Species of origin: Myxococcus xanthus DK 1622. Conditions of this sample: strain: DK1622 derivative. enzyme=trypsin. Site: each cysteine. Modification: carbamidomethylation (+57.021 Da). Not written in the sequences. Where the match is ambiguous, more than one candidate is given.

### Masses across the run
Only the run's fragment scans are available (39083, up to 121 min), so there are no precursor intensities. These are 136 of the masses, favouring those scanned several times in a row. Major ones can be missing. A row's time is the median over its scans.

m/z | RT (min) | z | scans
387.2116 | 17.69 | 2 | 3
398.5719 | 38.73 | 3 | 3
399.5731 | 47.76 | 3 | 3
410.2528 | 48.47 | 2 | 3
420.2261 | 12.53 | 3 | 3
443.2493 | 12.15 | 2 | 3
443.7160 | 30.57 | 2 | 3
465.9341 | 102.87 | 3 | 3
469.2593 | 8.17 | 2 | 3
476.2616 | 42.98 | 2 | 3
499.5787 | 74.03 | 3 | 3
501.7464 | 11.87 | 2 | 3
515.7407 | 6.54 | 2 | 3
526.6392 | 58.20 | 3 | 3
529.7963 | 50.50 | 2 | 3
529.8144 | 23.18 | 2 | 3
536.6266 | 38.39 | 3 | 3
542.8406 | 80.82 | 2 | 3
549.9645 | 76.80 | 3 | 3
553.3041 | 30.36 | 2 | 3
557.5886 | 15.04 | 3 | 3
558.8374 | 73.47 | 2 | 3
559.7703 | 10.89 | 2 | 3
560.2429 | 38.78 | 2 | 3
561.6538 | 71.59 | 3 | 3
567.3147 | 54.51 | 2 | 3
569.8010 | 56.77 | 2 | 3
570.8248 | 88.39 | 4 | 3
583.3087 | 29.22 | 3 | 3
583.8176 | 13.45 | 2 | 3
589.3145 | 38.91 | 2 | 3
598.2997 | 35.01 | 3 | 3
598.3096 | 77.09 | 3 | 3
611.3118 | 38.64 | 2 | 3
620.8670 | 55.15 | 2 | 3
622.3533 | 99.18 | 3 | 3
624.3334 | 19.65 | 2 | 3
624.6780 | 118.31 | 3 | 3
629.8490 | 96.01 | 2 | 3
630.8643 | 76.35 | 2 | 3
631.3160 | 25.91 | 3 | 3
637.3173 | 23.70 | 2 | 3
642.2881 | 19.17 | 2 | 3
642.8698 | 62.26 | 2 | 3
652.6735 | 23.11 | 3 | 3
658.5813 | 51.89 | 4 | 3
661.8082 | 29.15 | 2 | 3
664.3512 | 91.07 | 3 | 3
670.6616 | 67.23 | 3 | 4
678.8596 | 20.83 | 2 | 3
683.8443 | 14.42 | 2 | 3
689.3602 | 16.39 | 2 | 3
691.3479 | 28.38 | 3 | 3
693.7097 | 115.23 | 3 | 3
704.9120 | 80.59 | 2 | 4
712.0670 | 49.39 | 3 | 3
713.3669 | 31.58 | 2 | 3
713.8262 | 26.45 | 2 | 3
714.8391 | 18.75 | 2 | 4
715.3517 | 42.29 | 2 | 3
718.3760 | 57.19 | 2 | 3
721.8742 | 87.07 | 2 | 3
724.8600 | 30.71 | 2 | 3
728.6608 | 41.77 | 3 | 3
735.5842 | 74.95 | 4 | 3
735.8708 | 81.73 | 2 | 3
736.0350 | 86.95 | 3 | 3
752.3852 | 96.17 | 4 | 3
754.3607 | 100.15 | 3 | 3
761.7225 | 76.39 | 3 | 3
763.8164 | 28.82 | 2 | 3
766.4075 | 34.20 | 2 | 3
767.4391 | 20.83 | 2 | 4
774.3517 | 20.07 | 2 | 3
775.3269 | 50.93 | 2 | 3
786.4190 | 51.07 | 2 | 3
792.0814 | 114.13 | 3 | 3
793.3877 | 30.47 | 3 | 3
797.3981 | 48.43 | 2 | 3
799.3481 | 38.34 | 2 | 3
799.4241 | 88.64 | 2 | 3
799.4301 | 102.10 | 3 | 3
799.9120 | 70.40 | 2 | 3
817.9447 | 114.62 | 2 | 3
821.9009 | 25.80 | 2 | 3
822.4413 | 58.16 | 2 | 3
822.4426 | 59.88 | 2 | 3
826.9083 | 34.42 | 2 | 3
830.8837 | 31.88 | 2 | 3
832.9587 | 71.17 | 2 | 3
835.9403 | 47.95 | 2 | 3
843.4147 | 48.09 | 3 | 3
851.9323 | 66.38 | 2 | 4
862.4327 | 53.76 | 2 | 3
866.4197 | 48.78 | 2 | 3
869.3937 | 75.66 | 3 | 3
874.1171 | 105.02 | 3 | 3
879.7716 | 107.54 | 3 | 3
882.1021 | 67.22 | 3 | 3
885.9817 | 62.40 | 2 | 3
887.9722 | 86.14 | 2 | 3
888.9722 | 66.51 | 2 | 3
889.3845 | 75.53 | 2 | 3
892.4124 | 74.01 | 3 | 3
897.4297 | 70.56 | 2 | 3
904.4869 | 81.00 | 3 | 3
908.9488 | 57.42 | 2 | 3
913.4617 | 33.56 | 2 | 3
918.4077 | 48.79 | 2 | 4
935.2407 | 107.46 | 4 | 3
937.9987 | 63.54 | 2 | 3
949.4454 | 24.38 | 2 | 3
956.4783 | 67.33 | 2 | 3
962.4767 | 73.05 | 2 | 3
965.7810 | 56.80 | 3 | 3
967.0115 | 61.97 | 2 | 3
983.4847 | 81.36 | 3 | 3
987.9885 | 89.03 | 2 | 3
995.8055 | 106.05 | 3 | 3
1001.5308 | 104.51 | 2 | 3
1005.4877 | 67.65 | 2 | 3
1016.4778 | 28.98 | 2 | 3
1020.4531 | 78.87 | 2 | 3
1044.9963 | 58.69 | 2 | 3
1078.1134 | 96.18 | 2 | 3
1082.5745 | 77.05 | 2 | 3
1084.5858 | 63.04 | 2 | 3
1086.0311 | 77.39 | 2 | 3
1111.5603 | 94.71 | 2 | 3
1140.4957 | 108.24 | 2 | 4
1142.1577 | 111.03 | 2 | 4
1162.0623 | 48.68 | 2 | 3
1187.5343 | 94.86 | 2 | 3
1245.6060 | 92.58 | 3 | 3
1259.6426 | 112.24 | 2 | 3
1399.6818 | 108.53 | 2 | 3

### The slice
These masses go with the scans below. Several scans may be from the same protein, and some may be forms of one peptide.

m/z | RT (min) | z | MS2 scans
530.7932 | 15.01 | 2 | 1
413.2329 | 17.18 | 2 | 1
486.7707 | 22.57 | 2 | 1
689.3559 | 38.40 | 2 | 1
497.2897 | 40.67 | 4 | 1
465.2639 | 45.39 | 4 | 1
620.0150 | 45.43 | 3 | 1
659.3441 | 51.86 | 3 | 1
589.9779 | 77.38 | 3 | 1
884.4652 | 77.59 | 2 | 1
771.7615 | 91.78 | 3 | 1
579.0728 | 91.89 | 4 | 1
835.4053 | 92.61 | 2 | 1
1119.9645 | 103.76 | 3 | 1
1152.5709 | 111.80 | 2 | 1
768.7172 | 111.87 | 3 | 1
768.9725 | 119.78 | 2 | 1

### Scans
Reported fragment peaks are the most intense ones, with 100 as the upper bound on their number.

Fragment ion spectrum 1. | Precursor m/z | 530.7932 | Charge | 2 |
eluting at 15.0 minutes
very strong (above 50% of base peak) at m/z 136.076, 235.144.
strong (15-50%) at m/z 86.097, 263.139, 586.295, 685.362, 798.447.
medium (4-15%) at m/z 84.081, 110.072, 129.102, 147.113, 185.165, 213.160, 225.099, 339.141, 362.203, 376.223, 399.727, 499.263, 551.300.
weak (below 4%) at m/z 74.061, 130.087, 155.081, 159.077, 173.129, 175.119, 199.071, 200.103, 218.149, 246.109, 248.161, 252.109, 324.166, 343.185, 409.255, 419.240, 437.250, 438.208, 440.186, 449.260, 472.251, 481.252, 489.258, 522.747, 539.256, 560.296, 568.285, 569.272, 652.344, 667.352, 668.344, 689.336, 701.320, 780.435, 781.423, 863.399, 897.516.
Assigned peaks: 147.113 (y1) | 248.161 (y2) | 362.203 (y3) | 499.263 (y4) | 586.295 (y5) | 685.362 (y6) | 343.185 (y6++) | 798.447 (y7) | 399.727 (y7++) | 897.516 (y8) | 449.260 (y8++) | 263.139 (b2) | 376.223 (b3) | 129.102 (y1-H2O) | 130.087 (y1-NH3) | 481.252 (y4-H2O) | 568.285 (y5-H2O) | 569.272 (y5-NH3) | 667.352 (y6-H2O) | 780.435 (y7-H2O) | 781.423 (y7-NH3) | 235.144 (a2) | 185.165 (int. VL-CO) | 213.160 (int. VL) | 225.099 (int. SH) | 252.109 (int. HN) | 324.166 (int. VSH) | 339.141 (int. SHN) | 437.250 (int. LVSH) | 438.208 (int. VSHN) | 440.186 (int. SHNT) | 74.061 (T immonium) | 84.081 (K-NH3 immonium) | 86.097 (L/I immonium) | 110.072 (H immonium) | 136.076 (Y immonium)
Peptide matches:
- YVLVSHNTK, probability 99%
From: aspartate-semialdehyde dehydrogenase (asd, Q1D7W5)

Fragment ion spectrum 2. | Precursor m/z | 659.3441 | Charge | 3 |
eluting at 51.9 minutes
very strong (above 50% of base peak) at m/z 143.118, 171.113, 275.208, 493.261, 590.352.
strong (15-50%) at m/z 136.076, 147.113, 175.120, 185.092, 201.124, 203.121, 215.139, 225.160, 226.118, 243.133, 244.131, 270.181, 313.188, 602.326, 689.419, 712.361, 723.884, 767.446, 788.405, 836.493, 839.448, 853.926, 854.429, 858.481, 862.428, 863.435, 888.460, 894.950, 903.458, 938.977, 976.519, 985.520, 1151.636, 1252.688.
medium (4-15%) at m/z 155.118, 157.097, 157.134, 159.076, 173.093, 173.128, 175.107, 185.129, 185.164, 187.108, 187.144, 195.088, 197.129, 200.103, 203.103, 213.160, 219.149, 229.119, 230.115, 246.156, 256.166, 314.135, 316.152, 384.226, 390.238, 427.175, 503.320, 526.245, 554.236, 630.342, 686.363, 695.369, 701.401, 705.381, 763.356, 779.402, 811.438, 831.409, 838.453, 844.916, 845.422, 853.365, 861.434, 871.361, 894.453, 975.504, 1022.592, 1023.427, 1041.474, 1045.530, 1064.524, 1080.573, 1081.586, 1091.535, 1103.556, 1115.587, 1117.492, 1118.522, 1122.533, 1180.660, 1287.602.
Assigned peaks: 147.113 (y1) | 275.208 (y2) | 390.238 (y3) | 503.320 (y4) | 590.352 (y5) | 689.419 (y6) | 836.493 (y7) | 1022.592 (y9) | 1151.636 (y10) | 1252.688 (y11) | 695.369 (y12++) | 723.884 (y13++) | 788.405 (y14++) | 853.926 (y15++) | 903.458 (y16++) | 938.977 (y17++) | 171.113 (b2) | 270.181 (b3) | 1041.474 (b10) | 1287.602 (b12) | 187.108 (y3-NH3++) | 686.363 (y12-H2O++) | 779.402 (y14-H2O++) | 844.916 (y15-H2O++) | 894.453 (y16-H2O++) | 894.950 (y16-NH3++) | 1122.533 (b11-H2O) | 143.118 (a2) | 173.128 (int. SL-CO) | 195.088 (int. GH) | 201.124 (int. SL) | 229.119 (int. LD) | 244.131 (int. DK) | 316.152 (int. ESV) | 845.422 (y15-H2O++ iso1) | 854.429 (y15++ iso1)
Peptide matches:
- VAVMEGHTESVFVSLDKK, probability 99%
From: aspartate-semialdehyde dehydrogenase (asd, Q1D7W5)

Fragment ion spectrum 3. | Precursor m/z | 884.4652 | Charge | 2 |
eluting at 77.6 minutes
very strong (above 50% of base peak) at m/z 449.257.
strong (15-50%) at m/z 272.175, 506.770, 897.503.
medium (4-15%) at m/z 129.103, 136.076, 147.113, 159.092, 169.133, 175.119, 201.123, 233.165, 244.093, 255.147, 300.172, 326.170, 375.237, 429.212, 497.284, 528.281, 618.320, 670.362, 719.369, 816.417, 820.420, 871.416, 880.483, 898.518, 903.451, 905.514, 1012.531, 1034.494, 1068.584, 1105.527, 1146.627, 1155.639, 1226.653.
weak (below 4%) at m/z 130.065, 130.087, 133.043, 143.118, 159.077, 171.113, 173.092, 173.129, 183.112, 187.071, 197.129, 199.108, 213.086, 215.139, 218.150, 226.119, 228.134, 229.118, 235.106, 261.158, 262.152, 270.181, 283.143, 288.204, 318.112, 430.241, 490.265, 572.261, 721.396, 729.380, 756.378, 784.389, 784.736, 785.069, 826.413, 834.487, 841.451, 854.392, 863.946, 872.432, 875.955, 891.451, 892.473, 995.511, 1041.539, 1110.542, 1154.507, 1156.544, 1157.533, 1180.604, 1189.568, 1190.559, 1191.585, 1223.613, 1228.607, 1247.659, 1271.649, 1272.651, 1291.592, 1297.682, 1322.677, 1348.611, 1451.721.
Assigned peaks: 175.119 (y1) | 272.175 (y2) | 497.284 (y4) | 897.503 (y7) | 449.257 (y7++) | 1012.531 (y8) | 506.770 (y8++) | 670.362 (y11++) | 300.172 (b2) | 429.212 (b3) | 528.281 (b4) | 756.378 (b6) | 871.416 (b7) | 1271.649 (b10) | 255.147 (y2-NH3) | 880.483 (y7-NH3) | 995.511 (y8-NH3) | 1110.542 (y9-NH3) | 1223.613 (y10-NH3) | 1322.677 (y11-NH3) | 1451.721 (y12-NH3) | 875.955 (p-NH3++) | 201.123 (int. EV-CO) | 213.086 (int. DP) | 226.119 (int. PQ) | 229.118 (int. EV) | 159.092 (W immonium) | 1272.651 (b10 iso1)
Peptide matches:
- WIEVLDDPFRPQPR, probability 99%
From: aspartate-semialdehyde dehydrogenase (asd, Q1D7W5)

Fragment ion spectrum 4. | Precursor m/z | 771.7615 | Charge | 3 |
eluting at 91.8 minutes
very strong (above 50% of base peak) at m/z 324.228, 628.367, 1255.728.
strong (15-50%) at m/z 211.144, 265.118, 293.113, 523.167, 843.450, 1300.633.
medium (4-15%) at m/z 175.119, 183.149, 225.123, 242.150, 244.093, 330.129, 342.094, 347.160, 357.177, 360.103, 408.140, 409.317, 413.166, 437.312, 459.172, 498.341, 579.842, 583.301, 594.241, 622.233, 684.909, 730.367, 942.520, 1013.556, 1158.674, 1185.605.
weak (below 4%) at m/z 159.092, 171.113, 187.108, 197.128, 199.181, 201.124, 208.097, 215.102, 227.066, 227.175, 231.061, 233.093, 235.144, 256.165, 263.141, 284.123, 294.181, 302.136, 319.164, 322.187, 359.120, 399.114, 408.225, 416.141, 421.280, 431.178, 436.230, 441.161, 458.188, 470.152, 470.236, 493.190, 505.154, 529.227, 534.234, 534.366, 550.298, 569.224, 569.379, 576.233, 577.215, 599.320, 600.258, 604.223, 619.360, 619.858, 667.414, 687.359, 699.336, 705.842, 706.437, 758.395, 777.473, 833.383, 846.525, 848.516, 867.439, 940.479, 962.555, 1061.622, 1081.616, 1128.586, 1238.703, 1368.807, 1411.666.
Assigned peaks: 175.119 (y1) | 498.341 (y4) | 569.379 (y5) | 706.437 (y6) | 777.473 (y7) | 848.516 (y8) | 962.555 (y9) | 1061.622 (y10) | 1158.674 (y11) | 579.842 (y11++) | 1255.728 (y12) | 628.367 (y12++) | 1368.807 (y13) | 684.909 (y13++) | 846.525 (y16++) | 293.113 (b2) | 408.140 (b3) | 523.167 (b4) | 622.233 (b5) | 1238.703 (y12-NH3) | 619.858 (y12-NH3++) | 505.154 (b4-H2O) | 604.223 (b5-H2O) | 265.118 (a2) | 594.241 (a5) | 183.149 (int. PL-CO) | 187.108 (int. DV-CO) | 197.128 (int. VP) | 199.181 (int. LL-CO) | 211.144 (int. PL) | 215.102 (int. DV) | 227.175 (int. LL) | 231.061 (int. DD) | 294.181 (int. PPV) | 324.228 (int. PLL) | 330.129 (int. DDV) | 342.094 (int. EDD-H2O) | 360.103 (int. EDD) | 408.225 (int. PPVN) | 421.280 (int. LIPP) | 437.312 (int. PLLI) | 459.172 (int. EDDV) | 534.366 (int. PLLIP) | 550.298 (int. PPVNAA)
Peptide matches:
- YEDDVPLLIPPVNAAHAPLIR, probability 99%
From: aspartate-semialdehyde dehydrogenase (asd, Q1D7W5)

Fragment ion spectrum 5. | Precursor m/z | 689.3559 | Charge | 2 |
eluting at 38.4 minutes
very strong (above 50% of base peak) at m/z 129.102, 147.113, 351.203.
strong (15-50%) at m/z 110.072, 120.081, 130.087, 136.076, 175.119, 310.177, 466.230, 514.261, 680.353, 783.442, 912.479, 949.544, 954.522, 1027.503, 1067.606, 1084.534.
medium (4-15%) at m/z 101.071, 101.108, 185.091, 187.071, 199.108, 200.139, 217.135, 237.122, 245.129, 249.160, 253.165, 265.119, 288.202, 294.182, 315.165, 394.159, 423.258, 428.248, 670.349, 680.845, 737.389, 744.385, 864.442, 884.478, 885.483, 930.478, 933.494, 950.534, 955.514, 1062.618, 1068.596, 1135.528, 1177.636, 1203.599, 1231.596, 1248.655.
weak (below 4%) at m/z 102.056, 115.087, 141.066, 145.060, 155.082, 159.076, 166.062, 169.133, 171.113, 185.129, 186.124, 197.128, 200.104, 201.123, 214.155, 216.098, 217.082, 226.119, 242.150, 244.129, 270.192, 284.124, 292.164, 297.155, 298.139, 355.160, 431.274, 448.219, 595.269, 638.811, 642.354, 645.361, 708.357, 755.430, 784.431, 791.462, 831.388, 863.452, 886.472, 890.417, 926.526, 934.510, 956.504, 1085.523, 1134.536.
Assigned peaks: 147.113 (y1) | 294.182 (y2) | 351.203 (y3) | 466.230 (y4) | 595.269 (y5) | 708.357 (y6) | 864.442 (y8) | 270.192 (b2) | 514.261 (b4) | 670.349 (b6) | 783.442 (b7) | 912.479 (b8) | 1027.503 (b9) | 1084.534 (b10) | 1231.596 (b11) | 129.102 (y1-H2O) | 130.087 (y1-NH3) | 448.219 (y4-H2O) | 253.165 (b2-NH3) | 642.354 (a6) | 884.478 (a8) | 1203.599 (a11) | 680.353 (p-H2O++) | 680.845 (p-NH3++) | 101.108 (K immonium) | 102.056 (E immonium) | 120.081 (F immonium)
Peptide matches:
- IREDGVLEN[Deamidated]GFK, probability 99%
From: aspartate-semialdehyde dehydrogenase (asd, Q1D7W5)

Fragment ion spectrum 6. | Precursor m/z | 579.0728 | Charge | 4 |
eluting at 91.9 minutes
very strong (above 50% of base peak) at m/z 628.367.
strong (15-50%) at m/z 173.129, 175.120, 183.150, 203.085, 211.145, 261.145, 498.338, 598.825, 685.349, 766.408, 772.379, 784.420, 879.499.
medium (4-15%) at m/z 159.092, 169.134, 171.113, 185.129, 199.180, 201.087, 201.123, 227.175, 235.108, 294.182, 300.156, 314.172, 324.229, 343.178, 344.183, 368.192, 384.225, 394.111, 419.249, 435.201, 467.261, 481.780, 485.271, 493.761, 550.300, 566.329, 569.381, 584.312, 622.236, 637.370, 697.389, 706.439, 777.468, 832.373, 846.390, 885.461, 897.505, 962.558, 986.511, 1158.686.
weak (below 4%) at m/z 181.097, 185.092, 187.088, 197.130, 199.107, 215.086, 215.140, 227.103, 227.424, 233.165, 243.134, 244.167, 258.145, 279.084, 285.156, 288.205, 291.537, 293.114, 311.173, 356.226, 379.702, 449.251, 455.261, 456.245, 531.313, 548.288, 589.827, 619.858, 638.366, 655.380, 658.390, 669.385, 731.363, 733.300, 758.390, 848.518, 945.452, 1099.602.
Same neutral mass as scan 4, in a different charge state and at about the same time. Shared peaks include that scan's y4, y5, y6, y7, y8, y9, y11 and y12++.
Assigned peaks: 175.120 (y1) | 288.205 (y2) | 498.338 (y4) | 569.381 (y5) | 706.439 (y6) | 777.468 (y7) | 848.518 (y8) | 962.558 (y9) | 481.780 (y9++) | 531.313 (y10++) | 1158.686 (y11) | 628.367 (y12++) | 419.249 (y12+++) | 293.114 (b2) | 622.236 (b5) | 832.373 (b7) | 945.452 (b8) | 619.858 (y12-NH3++) | 285.156 (int. VNA) | 294.182 (int. PPV) | 311.173 (int. PVN) | 324.229 (int. PLL) | 550.300 (int. PPVNAA)
Peptide matches:
- YEDDVPLLIPPVNAAHAPLIR, probability 99%
From: aspartate-semialdehyde dehydrogenase (asd, Q1D7W5)

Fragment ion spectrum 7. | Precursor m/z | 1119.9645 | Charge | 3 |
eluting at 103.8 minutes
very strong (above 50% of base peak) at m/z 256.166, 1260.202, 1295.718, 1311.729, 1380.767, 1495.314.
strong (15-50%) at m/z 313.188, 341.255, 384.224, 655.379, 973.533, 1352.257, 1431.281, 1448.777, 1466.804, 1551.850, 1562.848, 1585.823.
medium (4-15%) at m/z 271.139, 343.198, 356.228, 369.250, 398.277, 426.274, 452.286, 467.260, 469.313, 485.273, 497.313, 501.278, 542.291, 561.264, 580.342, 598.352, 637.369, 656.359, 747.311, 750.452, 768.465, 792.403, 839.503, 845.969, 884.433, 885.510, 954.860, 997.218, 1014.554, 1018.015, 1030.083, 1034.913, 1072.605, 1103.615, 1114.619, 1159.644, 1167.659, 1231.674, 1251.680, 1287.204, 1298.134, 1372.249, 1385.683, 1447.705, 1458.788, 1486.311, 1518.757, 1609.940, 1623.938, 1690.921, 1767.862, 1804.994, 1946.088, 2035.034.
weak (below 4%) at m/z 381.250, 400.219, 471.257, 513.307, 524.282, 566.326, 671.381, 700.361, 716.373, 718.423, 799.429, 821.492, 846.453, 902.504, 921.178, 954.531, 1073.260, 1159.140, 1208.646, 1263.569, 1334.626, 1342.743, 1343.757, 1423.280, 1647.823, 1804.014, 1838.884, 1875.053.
Assigned peaks: 501.278 (y5) | 671.381 (y7) | 885.510 (y9) | 1014.554 (y10) | 1311.729 (y13) | 656.359 (y13++) | 1448.777 (y14) | 1562.848 (y15) | 1690.921 (y16) | 845.969 (y16++) | 1804.014 (y17) | 902.504 (y17++) | 1875.053 (y18) | 1946.088 (y19) | 973.533 (y19++) | 1030.083 (y20++) | 1103.615 (y21++) | 1167.659 (y22++) | 1231.674 (y23++) | 1260.202 (y24++) | 1295.718 (y25++) | 1352.257 (y26++) | 1380.767 (y27++) | 1431.281 (y28++) | 1466.804 (y29++) | 1495.314 (y30++) | 1551.850 (y31++) | 1034.913 (y31+++) | 256.166 (b3) | 369.250 (b4) | 426.274 (b5) | 497.313 (b6) | 598.352 (b7) | 655.379 (b8) | 768.465 (b9) | 839.503 (b10) | 1072.605 (b22++) | 716.373 (y14-NH3++) | 1159.140 (y22-NH3++) | 1251.680 (y24-NH3++) | 1287.204 (y25-NH3++) | 1343.757 (y26-NH3++) | 1372.249 (y27-NH3++) | 1486.311 (y30-H2O++) | 580.342 (b7-H2O) | 637.369 (b8-H2O) | 750.452 (b9-H2O) | 821.492 (b10-H2O) | 341.255 (a4) | 398.277 (a5) | 469.313 (a6) | 313.188 (int. GLAA) | 343.198 (int. IGAT) | 356.228 (int. LKN) | 1159.644 (y22-NH3++ iso1)
Peptide matches:
- AALIGATGLAGQQFIAALKNHPSIELTGLAASPR, probability 99%
From: aspartate-semialdehyde dehydrogenase (asd, Q1D7W5)

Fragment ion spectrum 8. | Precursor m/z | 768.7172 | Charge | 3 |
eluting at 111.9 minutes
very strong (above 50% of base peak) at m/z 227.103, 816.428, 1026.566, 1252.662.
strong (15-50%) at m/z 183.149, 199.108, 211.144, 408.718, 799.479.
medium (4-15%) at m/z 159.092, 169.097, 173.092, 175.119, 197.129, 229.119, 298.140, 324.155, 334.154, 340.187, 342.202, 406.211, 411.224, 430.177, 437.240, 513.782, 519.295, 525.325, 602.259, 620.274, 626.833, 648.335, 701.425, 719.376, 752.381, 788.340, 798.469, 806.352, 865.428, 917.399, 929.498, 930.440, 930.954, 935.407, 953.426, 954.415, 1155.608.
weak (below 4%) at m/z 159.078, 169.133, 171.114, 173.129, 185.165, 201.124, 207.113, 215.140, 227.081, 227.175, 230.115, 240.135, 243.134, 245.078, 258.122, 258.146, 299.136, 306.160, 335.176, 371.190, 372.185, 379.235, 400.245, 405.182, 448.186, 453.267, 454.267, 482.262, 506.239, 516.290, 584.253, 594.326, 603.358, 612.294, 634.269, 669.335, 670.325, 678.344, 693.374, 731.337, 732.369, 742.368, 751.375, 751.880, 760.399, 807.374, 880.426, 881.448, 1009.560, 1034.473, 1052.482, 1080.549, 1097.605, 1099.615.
Assigned peaks: 335.176 (y3) | 406.211 (y4) | 519.295 (y5) | 648.335 (y6) | 719.376 (y7) | 816.428 (y8) | 408.718 (y8++) | 1026.566 (y10) | 513.782 (y10++) | 1155.608 (y11) | 1252.662 (y12) | 626.833 (y12++) | 173.092 (b2) | 448.186 (b5) | 620.274 (b7) | 806.352 (b8) | 953.426 (b9) | 1052.482 (b10) | 299.136 (b4-H2O) | 430.177 (b5-H2O) | 602.259 (b7-H2O) | 788.340 (b8-H2O) | 935.407 (b9-H2O) | 1034.473 (b10-H2O) | 159.078 (int. AS) | 169.097 (int. PA) | 169.133 (int. VP-CO) | 183.149 (int. PL-CO) | 197.129 (int. VP) | 199.108 (int. PE-CO) | 211.144 (int. PL) | 215.140 (int. EL-CO) | 227.103 (int. PE) | 243.134 (int. EL) | 258.122 (int. AW) | 298.140 (int. PAE) | 306.160 (int. WF-CO) | 324.155 (int. PEP) | 334.154 (int. WF) | 340.187 (int. EPL) | 371.190 (int. ELAG) | 379.235 (int. PLPA) | 411.224 (int. LPAE) | 437.240 (int. PEPL) | 482.262 (int. PAELA) | 506.239 (int. TAWF) | 159.092 (W immonium)
Peptide matches:
- TASGMTAWFVPEPLPAELAGMK, probability 99%
From: aspartate-semialdehyde dehydrogenase (asd, Q1D7W5)

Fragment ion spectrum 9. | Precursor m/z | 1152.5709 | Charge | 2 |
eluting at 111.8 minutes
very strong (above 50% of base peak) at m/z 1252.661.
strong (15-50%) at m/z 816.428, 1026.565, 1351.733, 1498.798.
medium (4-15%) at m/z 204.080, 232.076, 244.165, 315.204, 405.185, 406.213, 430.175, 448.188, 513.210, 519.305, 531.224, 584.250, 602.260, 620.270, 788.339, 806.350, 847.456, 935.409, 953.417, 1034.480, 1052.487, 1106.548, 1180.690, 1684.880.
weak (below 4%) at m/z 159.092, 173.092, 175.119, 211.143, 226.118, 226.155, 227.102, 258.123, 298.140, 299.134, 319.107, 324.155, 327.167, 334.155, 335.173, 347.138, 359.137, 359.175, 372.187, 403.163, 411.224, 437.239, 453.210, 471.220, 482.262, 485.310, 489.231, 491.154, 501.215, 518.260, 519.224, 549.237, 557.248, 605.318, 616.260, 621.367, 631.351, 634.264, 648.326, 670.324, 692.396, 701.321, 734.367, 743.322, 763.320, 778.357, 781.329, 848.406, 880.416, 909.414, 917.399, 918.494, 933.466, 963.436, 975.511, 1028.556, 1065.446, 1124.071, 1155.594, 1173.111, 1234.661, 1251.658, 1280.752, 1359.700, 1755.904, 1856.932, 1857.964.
Same neutral mass as scan 8, in a different charge state and at about the same time. Recurring here: scan 8's b9, b10, y3, y4, y8, y10, y11 and y12.
Assigned peaks: 335.173 (y3) | 406.213 (y4) | 816.428 (y8) | 1026.565 (y10) | 1155.594 (y11) | 1252.661 (y12) | 1351.733 (y13) | 1498.798 (y14) | 1684.880 (y15) | 1755.904 (y16) | 173.092 (b2) | 448.188 (b5) | 549.237 (b6) | 620.270 (b7) | 806.350 (b8) | 953.417 (b9) | 1052.487 (b10) | 1234.661 (y12-H2O) | 299.134 (b4-H2O) | 430.175 (b5-H2O) | 531.224 (b6-H2O) | 602.260 (b7-H2O) | 788.339 (b8-H2O) | 935.409 (b9-H2O) | 1034.480 (b10-H2O) | 778.357 (a8) | 211.143 (int. PL) | 227.102 (int. PE) | 258.123 (int. AW) | 298.140 (int. PAE) | 324.155 (int. PEP) | 334.155 (int. WF) | 347.138 (int. ASGM) | 411.224 (int. LPAE) | 437.239 (int. PEPL) | 482.262 (int. PAELA) | 159.092 (W immonium)
Peptide matches:
- TASGMTAWFVPEPLPAELAGMK, probability 99%
From: aspartate-semialdehyde dehydrogenase (asd, Q1D7W5)

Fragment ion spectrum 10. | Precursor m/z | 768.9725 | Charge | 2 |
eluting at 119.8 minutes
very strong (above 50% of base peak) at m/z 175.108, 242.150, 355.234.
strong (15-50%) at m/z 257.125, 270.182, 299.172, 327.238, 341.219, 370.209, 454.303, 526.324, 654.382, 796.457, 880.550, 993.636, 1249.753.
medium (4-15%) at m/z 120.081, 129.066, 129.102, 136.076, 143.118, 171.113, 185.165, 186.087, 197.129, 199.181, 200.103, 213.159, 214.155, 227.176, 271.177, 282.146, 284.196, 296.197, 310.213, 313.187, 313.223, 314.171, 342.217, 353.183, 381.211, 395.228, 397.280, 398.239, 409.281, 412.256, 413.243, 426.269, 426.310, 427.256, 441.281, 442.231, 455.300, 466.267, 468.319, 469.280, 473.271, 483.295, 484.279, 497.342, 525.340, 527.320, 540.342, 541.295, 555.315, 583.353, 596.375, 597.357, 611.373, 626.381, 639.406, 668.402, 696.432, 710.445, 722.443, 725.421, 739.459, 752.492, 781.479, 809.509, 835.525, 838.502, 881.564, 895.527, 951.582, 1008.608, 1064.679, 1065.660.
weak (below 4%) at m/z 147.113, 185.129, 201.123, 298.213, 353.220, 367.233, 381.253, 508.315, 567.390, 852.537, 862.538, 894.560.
Assigned peaks: 175.108 (y2) | 473.271 (y5) | 129.066 (b2) | 242.150 (b3) | 355.234 (b4) | 454.303 (b5) | 525.340 (b6) | 654.382 (b7) | 880.550 (b9) | 993.636 (b10) | 1064.679 (b11) | 1249.753 (b13) | 270.182 (y3-H2O) | 862.538 (b9-H2O) | 214.155 (a3) | 327.238 (a4) | 426.310 (a5) | 497.342 (a6) | 257.125 (int. AQG) | 284.196 (int. LVA) | 298.213 (int. AIL) | 299.172 (int. QGL) | 313.187 (int. LAQ) | 314.171 (int. AEL) | 370.209 (int. LAQG) | 397.280 (int. AILV) | 398.239 (int. QGLV) | 413.243 (int. LVAE) | 426.269 (int. LLAQ) | 427.256 (int. AELL)
Peptide matches:
- GAILVAELLLAQGLVG, probability 99%
From: aspartate-semialdehyde dehydrogenase (asd, Q1D7W5)

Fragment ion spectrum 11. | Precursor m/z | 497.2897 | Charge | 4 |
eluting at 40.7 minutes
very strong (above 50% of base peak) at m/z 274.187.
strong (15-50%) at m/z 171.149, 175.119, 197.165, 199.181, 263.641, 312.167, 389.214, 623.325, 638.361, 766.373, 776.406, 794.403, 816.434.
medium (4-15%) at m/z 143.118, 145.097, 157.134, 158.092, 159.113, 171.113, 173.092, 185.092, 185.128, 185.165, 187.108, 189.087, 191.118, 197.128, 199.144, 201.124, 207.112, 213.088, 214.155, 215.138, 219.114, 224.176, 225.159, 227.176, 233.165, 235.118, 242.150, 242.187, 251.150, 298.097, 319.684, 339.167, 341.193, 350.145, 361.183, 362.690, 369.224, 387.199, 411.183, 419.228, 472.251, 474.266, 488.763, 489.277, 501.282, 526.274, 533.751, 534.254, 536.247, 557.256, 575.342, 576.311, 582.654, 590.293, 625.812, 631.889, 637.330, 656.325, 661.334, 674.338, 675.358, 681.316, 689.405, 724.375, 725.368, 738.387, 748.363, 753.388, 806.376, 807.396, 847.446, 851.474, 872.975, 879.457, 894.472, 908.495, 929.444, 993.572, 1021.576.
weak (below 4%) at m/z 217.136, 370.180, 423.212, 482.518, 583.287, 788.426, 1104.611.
Assigned peaks: 175.119 (y1) | 274.187 (y2) | 389.214 (y3) | 526.274 (y4) | 263.641 (y4++) | 623.325 (y5) | 312.167 (y5++) | 724.375 (y6) | 362.690 (y6++) | 419.228 (y7++) | 894.472 (y8) | 816.434 (y16++) | 872.975 (y17++) | 242.187 (b2) | 575.342 (b12++) | 631.889 (b13++) | 158.092 (y1-NH3) | 224.176 (b2-H2O) | 225.159 (b2-NH3) | 233.165 (b5-H2O++) | 993.572 (p++) | 242.150 (int. LGA) | 350.145 (int. PHD)
Peptide matches:
- KILGALRPAGDGLTPHDVR, probability 90%
From: aspartate-semialdehyde dehydrogenase (asd, Q1D7W5)

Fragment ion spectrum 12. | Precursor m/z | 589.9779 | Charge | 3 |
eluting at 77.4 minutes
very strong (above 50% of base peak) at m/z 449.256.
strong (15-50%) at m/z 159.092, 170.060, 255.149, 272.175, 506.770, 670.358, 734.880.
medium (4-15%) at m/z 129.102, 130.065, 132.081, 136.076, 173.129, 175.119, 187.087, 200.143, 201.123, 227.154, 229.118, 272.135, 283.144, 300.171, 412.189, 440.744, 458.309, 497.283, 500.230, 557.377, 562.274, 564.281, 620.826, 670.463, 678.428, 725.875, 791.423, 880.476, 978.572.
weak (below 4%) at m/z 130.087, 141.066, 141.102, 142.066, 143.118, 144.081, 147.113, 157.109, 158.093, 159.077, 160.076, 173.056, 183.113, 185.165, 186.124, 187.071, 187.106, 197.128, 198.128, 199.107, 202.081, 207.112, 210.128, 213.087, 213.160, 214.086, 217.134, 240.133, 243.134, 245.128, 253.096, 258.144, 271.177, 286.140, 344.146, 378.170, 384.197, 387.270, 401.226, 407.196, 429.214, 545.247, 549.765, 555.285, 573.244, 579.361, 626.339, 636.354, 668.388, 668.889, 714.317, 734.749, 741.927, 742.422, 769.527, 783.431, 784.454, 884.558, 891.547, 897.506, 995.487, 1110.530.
The same neutral mass as scan 3, in a different charge state and at about the same time. Recurring here: scan 3's b3, y1, y2, y4, y7, y7++, y8++ and y11++.
Assigned peaks: 175.119 (y1) | 272.175 (y2) | 497.283 (y4) | 897.506 (y7) | 449.256 (y7++) | 506.770 (y8++) | 564.281 (y9++) | 620.826 (y10++) | 670.358 (y11++) | 734.880 (y12++) | 791.423 (y13++) | 300.171 (b2) | 429.214 (b3) | 157.109 (y1-H2O) | 158.093 (y1-NH3) | 255.149 (y2-NH3) | 636.354 (y5-NH3) | 783.431 (y6-NH3) | 880.476 (y7-NH3) | 440.744 (y7-NH3++) | 1110.530 (y9-NH3) | 725.875 (y12-H2O++) | 185.165 (int. VL-CO) | 201.123 (int. EV-CO) | 213.087 (int. DP) | 213.160 (int. VL) | 217.134 (int. PF-CO) | 229.118 (int. EV) | 243.134 (int. IE) | 245.128 (int. PF) | 344.146 (int. LDD) | 401.226 (int. PFR) | 626.339 (int. PFRPQ) | 159.092 (W immonium)
Peptide matches:
- WIEVLDDPFRPQPR, probability 99%
From: aspartate-semialdehyde dehydrogenase (asd, Q1D7W5)

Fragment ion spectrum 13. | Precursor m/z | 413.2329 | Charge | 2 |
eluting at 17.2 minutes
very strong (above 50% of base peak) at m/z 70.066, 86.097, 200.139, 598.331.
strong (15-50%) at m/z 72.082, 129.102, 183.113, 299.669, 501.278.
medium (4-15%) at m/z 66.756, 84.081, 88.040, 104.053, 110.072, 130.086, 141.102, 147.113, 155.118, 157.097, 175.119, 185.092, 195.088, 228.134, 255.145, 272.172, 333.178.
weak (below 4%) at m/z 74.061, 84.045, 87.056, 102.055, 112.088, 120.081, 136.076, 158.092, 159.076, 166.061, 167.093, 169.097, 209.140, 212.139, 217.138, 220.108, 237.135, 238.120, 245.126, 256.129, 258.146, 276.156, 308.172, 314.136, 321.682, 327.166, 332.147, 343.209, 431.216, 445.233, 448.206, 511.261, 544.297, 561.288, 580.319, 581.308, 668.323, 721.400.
Assigned peaks: 175.119 (y1) | 272.172 (y2) | 343.209 (y3) | 501.278 (y5) | 598.331 (y6) | 299.669 (y6++) | 228.134 (b2) | 158.092 (y1-NH3) | 255.145 (y2-NH3) | 580.319 (y6-H2O) | 581.308 (y6-NH3) | 87.056 (a1) | 200.139 (a2) | 141.102 (int. AP-CO) | 157.097 (int. PS-CO) | 159.076 (int. SA) | 169.097 (int. AP) | 185.092 (int. PS) | 238.120 (int. PSA-H2O) | 256.129 (int. PSA) | 327.166 (int. PSAA) | 70.066 (P immonium) | 86.097 (L/I immonium) | 112.088 (R-NH3 immonium)
Peptide matches:
- NLPSAAPR, probability 99%
From: aspartate-semialdehyde dehydrogenase (asd, Q1D7W5)

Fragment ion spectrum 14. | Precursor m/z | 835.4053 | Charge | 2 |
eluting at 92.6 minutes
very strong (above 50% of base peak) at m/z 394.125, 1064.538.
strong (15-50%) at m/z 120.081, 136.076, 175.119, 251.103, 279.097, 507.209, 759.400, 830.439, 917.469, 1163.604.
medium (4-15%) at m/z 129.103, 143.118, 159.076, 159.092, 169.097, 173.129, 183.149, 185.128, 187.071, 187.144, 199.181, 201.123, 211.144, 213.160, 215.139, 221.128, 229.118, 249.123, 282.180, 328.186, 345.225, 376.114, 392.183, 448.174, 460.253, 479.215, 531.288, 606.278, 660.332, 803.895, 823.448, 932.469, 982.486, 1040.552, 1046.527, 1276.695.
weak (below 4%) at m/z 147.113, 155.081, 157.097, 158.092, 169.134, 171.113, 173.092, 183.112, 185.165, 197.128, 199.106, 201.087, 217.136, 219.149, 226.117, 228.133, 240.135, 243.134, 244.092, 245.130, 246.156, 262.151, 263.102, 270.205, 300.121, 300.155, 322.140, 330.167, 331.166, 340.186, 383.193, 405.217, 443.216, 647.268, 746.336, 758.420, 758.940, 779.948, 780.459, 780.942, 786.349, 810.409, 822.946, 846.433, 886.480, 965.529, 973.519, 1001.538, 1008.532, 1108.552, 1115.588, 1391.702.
Assigned peaks: 175.119 (y1) | 246.156 (y2) | 345.225 (y3) | 460.253 (y4) | 531.288 (y5) | 660.332 (y6) | 759.400 (y7) | 830.439 (y8) | 917.469 (y9) | 1064.538 (y10) | 1163.604 (y11) | 1276.695 (y12) | 279.097 (b2) | 394.125 (b3) | 507.209 (b4) | 606.278 (b5) | 158.092 (y1-NH3) | 1046.527 (y10-H2O) | 376.114 (b3-H2O) | 251.103 (a2) | 479.215 (a4) | 143.118 (int. AV-CO) | 159.076 (int. SA) | 171.113 (int. AV) | 173.092 (int. EA-CO) | 185.165 (int. LV-CO) | 187.071 (int. AD) | 201.087 (int. EA) | 201.123 (int. DL-CO) | 213.160 (int. LV) | 229.118 (int. DL) | 300.155 (int. AVE) | 328.186 (int. DLV) | 392.183 (int. YDL) | 120.081 (F immonium) | 136.076 (Y immonium)
Peptide matches:
- DYDLVFSAVEADVAR, probability 99%
From: aspartate-semialdehyde dehydrogenase (asd, Q1D7W5)

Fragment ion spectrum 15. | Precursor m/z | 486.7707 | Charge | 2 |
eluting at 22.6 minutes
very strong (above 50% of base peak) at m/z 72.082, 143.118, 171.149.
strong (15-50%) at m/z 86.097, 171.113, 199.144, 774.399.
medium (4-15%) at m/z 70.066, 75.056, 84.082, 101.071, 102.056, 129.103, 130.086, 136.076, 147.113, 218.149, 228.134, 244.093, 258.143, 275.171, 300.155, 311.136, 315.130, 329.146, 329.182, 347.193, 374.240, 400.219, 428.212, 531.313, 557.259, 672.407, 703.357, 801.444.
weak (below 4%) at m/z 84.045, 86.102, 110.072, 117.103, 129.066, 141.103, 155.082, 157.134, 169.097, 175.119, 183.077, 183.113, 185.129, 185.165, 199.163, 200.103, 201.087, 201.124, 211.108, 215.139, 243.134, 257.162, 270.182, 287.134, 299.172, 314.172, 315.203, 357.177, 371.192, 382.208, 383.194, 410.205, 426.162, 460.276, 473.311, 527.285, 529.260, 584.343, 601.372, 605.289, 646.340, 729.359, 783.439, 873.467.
Assigned peaks: 147.113 (y1) | 218.149 (y2) | 347.193 (y3) | 460.276 (y4) | 531.313 (y5) | 646.340 (y6) | 703.357 (y7) | 774.399 (y8) | 873.467 (y9) | 199.144 (b2) | 270.182 (b3) | 129.103 (y1-H2O) | 130.086 (y1-NH3) | 201.124 (y2-NH3) | 329.182 (y3-H2O) | 171.149 (a2) | 101.071 (int. AG-CO) | 129.066 (int. AG) | 157.134 (int. AL-CO) | 183.077 (int. EA-H2O) | 185.129 (int. AL) | 201.087 (int. EA) | 215.139 (int. LE-CO) | 228.134 (int. VAG) | 243.134 (int. LE) | 244.093 (int. AGD) | 314.172 (int. ALE) | 315.130 (int. AGDA) | 357.177 (int. GDAL) | 72.082 (V immonium) | 84.045 (E-H2O immonium) | 84.082 (K-NH3 immonium) | 86.097 (L/I immonium) | 102.056 (E immonium)
Peptide matches:
- VVAGDALEAK, probability 99%
From: aspartate-semialdehyde dehydrogenase (asd, Q1D7W5)
Looks chimeric with: GIEAQVVQK (2+), giving 171.113 (b2) | 275.171 (y2) | 300.155 (b3) | 371.192 (b4) | 374.240 (y3) | 473.311 (y4) | 672.407 (y6) | 801.444 (y7)

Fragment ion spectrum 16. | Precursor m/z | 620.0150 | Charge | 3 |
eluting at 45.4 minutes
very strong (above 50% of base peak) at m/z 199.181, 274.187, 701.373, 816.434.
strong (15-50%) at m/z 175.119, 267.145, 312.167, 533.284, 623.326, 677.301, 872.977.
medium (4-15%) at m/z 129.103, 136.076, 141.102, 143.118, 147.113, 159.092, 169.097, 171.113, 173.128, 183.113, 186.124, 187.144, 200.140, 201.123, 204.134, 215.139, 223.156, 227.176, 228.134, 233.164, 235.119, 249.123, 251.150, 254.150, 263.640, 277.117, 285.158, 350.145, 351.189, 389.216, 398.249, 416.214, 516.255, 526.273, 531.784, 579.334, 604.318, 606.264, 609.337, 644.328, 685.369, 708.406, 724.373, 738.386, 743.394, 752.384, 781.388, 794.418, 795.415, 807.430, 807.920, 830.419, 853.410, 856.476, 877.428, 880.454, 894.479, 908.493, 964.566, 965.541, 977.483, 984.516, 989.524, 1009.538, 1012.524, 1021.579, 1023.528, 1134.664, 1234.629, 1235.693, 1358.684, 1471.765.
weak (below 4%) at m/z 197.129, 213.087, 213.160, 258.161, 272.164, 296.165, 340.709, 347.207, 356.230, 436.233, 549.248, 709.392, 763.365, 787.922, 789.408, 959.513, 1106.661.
Compared with scan 11, this peptide measures about 128.11 Da lighter. Recurring here: that scan's y4, y4++, y5, y5++, y6, y8, y16++ and y17++.
Assigned peaks: 175.119 (y1) | 274.187 (y2) | 389.216 (y3) | 526.273 (y4) | 263.640 (y4++) | 623.326 (y5) | 312.167 (y5++) | 724.373 (y6) | 894.479 (y8) | 1234.629 (y12) | 787.922 (y15++) | 816.434 (y16++) | 872.977 (y17++) | 227.176 (b2) | 964.566 (b10) | 1021.579 (b11) | 1134.664 (b12) | 743.394 (y14-H2O++) | 807.430 (y16-H2O++) | 807.920 (y16-NH3++) | 199.181 (a2) | 1106.661 (a12) | 141.102 (int. PA-CO) | 143.118 (int. LG-CO) | 169.097 (int. PA) | 171.113 (int. LG) | 187.144 (int. LT-CO) | 197.129 (int. LT-H2O) | 215.139 (int. LT) | 235.119 (int. PH) | 350.145 (int. PHD) | 398.249 (int. GALR)
Peptide matches:
- ILGALRPAGDGLTPHDVR, probability 99%
From: aspartate-semialdehyde dehydrogenase (asd, Q1D7W5)
Looks chimeric with: GDPPKGQTVFEPAPGGFR (3+), giving 436.233 (y4) | 533.284 (y5) | 604.318 (y6) | 701.373 (y7) | 781.388 (b8) | 830.419 (y8) | 880.454 (b9) | 977.483 (y9)

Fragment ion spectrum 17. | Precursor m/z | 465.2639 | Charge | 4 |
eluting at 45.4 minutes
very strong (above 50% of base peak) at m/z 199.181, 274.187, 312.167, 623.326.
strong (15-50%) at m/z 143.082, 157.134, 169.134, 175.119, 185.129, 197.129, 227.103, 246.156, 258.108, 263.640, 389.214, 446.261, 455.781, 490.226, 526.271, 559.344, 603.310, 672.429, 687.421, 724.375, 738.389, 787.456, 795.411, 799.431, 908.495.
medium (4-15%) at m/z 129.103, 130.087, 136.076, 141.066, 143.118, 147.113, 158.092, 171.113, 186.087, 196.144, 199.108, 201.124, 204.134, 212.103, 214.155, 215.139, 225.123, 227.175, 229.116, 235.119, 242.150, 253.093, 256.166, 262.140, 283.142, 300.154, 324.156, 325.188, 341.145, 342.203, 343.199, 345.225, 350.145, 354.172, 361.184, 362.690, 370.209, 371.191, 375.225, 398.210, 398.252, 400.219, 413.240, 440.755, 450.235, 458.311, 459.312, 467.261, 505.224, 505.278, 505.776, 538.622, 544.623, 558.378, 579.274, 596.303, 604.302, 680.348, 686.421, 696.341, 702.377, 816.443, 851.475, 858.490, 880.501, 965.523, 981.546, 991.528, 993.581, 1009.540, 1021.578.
Same neutral mass as scan 16, at another charge and at about the same time. Recurring here: scan 16's y1, y2, y3, y4, y4++, y5, y5++ and y6.
Assigned peaks: 175.119 (y1) | 274.187 (y2) | 389.214 (y3) | 526.271 (y4) | 263.640 (y4++) | 623.326 (y5) | 312.167 (y5++) | 724.375 (y6) | 362.690 (y6++) | 544.623 (y16+++) | 227.175 (b2) | 1021.578 (b11) | 158.092 (y1-NH3) | 199.181 (a2) | 993.581 (a11) | 242.150 (int. LGA) | 341.145 (int. PAGD) | 350.145 (int. PHD) | 398.252 (int. GALR)
Peptide matches:
- ILGALRPAGDGLTPHDVR, probability 90%
From: aspartate-semialdehyde dehydrogenase (asd, Q1D7W5)
Looks chimeric with: AADLIALDK (2+), giving 143.082 (b2) | 147.113 (y1) | 258.108 (b3) | 262.140 (y2) | 371.191 (b4) | 375.225 (y3) | 446.261 (y4) | 559.344 (y5) | 672.429 (y6) | 787.456 (y7) | 858.490 (y8)

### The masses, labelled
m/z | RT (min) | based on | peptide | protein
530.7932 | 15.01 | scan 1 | YVLVSHNTK | asd
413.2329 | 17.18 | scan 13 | NLPSAAPR | asd
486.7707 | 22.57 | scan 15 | VVAGDALEAK | asd
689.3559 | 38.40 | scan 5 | IREDGVLEN[Deamidated]GFK | asd
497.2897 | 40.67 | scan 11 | KILGALRPAGDGLTPHDVR | asd
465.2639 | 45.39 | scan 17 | ILGALRPAGDGLTPHDVR | asd
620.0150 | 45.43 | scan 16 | ILGALRPAGDGLTPHDVR | asd
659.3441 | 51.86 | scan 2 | VAVMEGHTESVFVSLDKK | asd
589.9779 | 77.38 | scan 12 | WIEVLDDPFRPQPR | asd
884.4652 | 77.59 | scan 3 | WIEVLDDPFRPQPR | asd
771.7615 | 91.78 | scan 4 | YEDDVPLLIPPVNAAHAPLIR | asd
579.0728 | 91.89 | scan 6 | YEDDVPLLIPPVNAAHAPLIR | asd
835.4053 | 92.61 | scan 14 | DYDLVFSAVEADVAR | asd
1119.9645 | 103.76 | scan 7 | AALIGATGLAGQQFIAALKNHPSIELTGLAASPR | asd
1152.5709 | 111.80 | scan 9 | TASGMTAWFVPEPLPAELAGMK | asd
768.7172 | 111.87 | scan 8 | TASGMTAWFVPEPLPAELAGMK | asd
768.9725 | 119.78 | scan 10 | GAILVAELLLAQGLVG | asd

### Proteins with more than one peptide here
- Scans 1, 2, 3, 4, 5, 6, 7, 8, 9, 10, 11, 12, 13, 14, 15, 16 and 17: 13 peptides of aspartate-semialdehyde dehydrogenase (asd, Q1D7W5). These scans cover residues 6-39, 51-97, 118-138, 220-238, 246-263, 284-305, 321-341 and 347-362 of its 362 residues.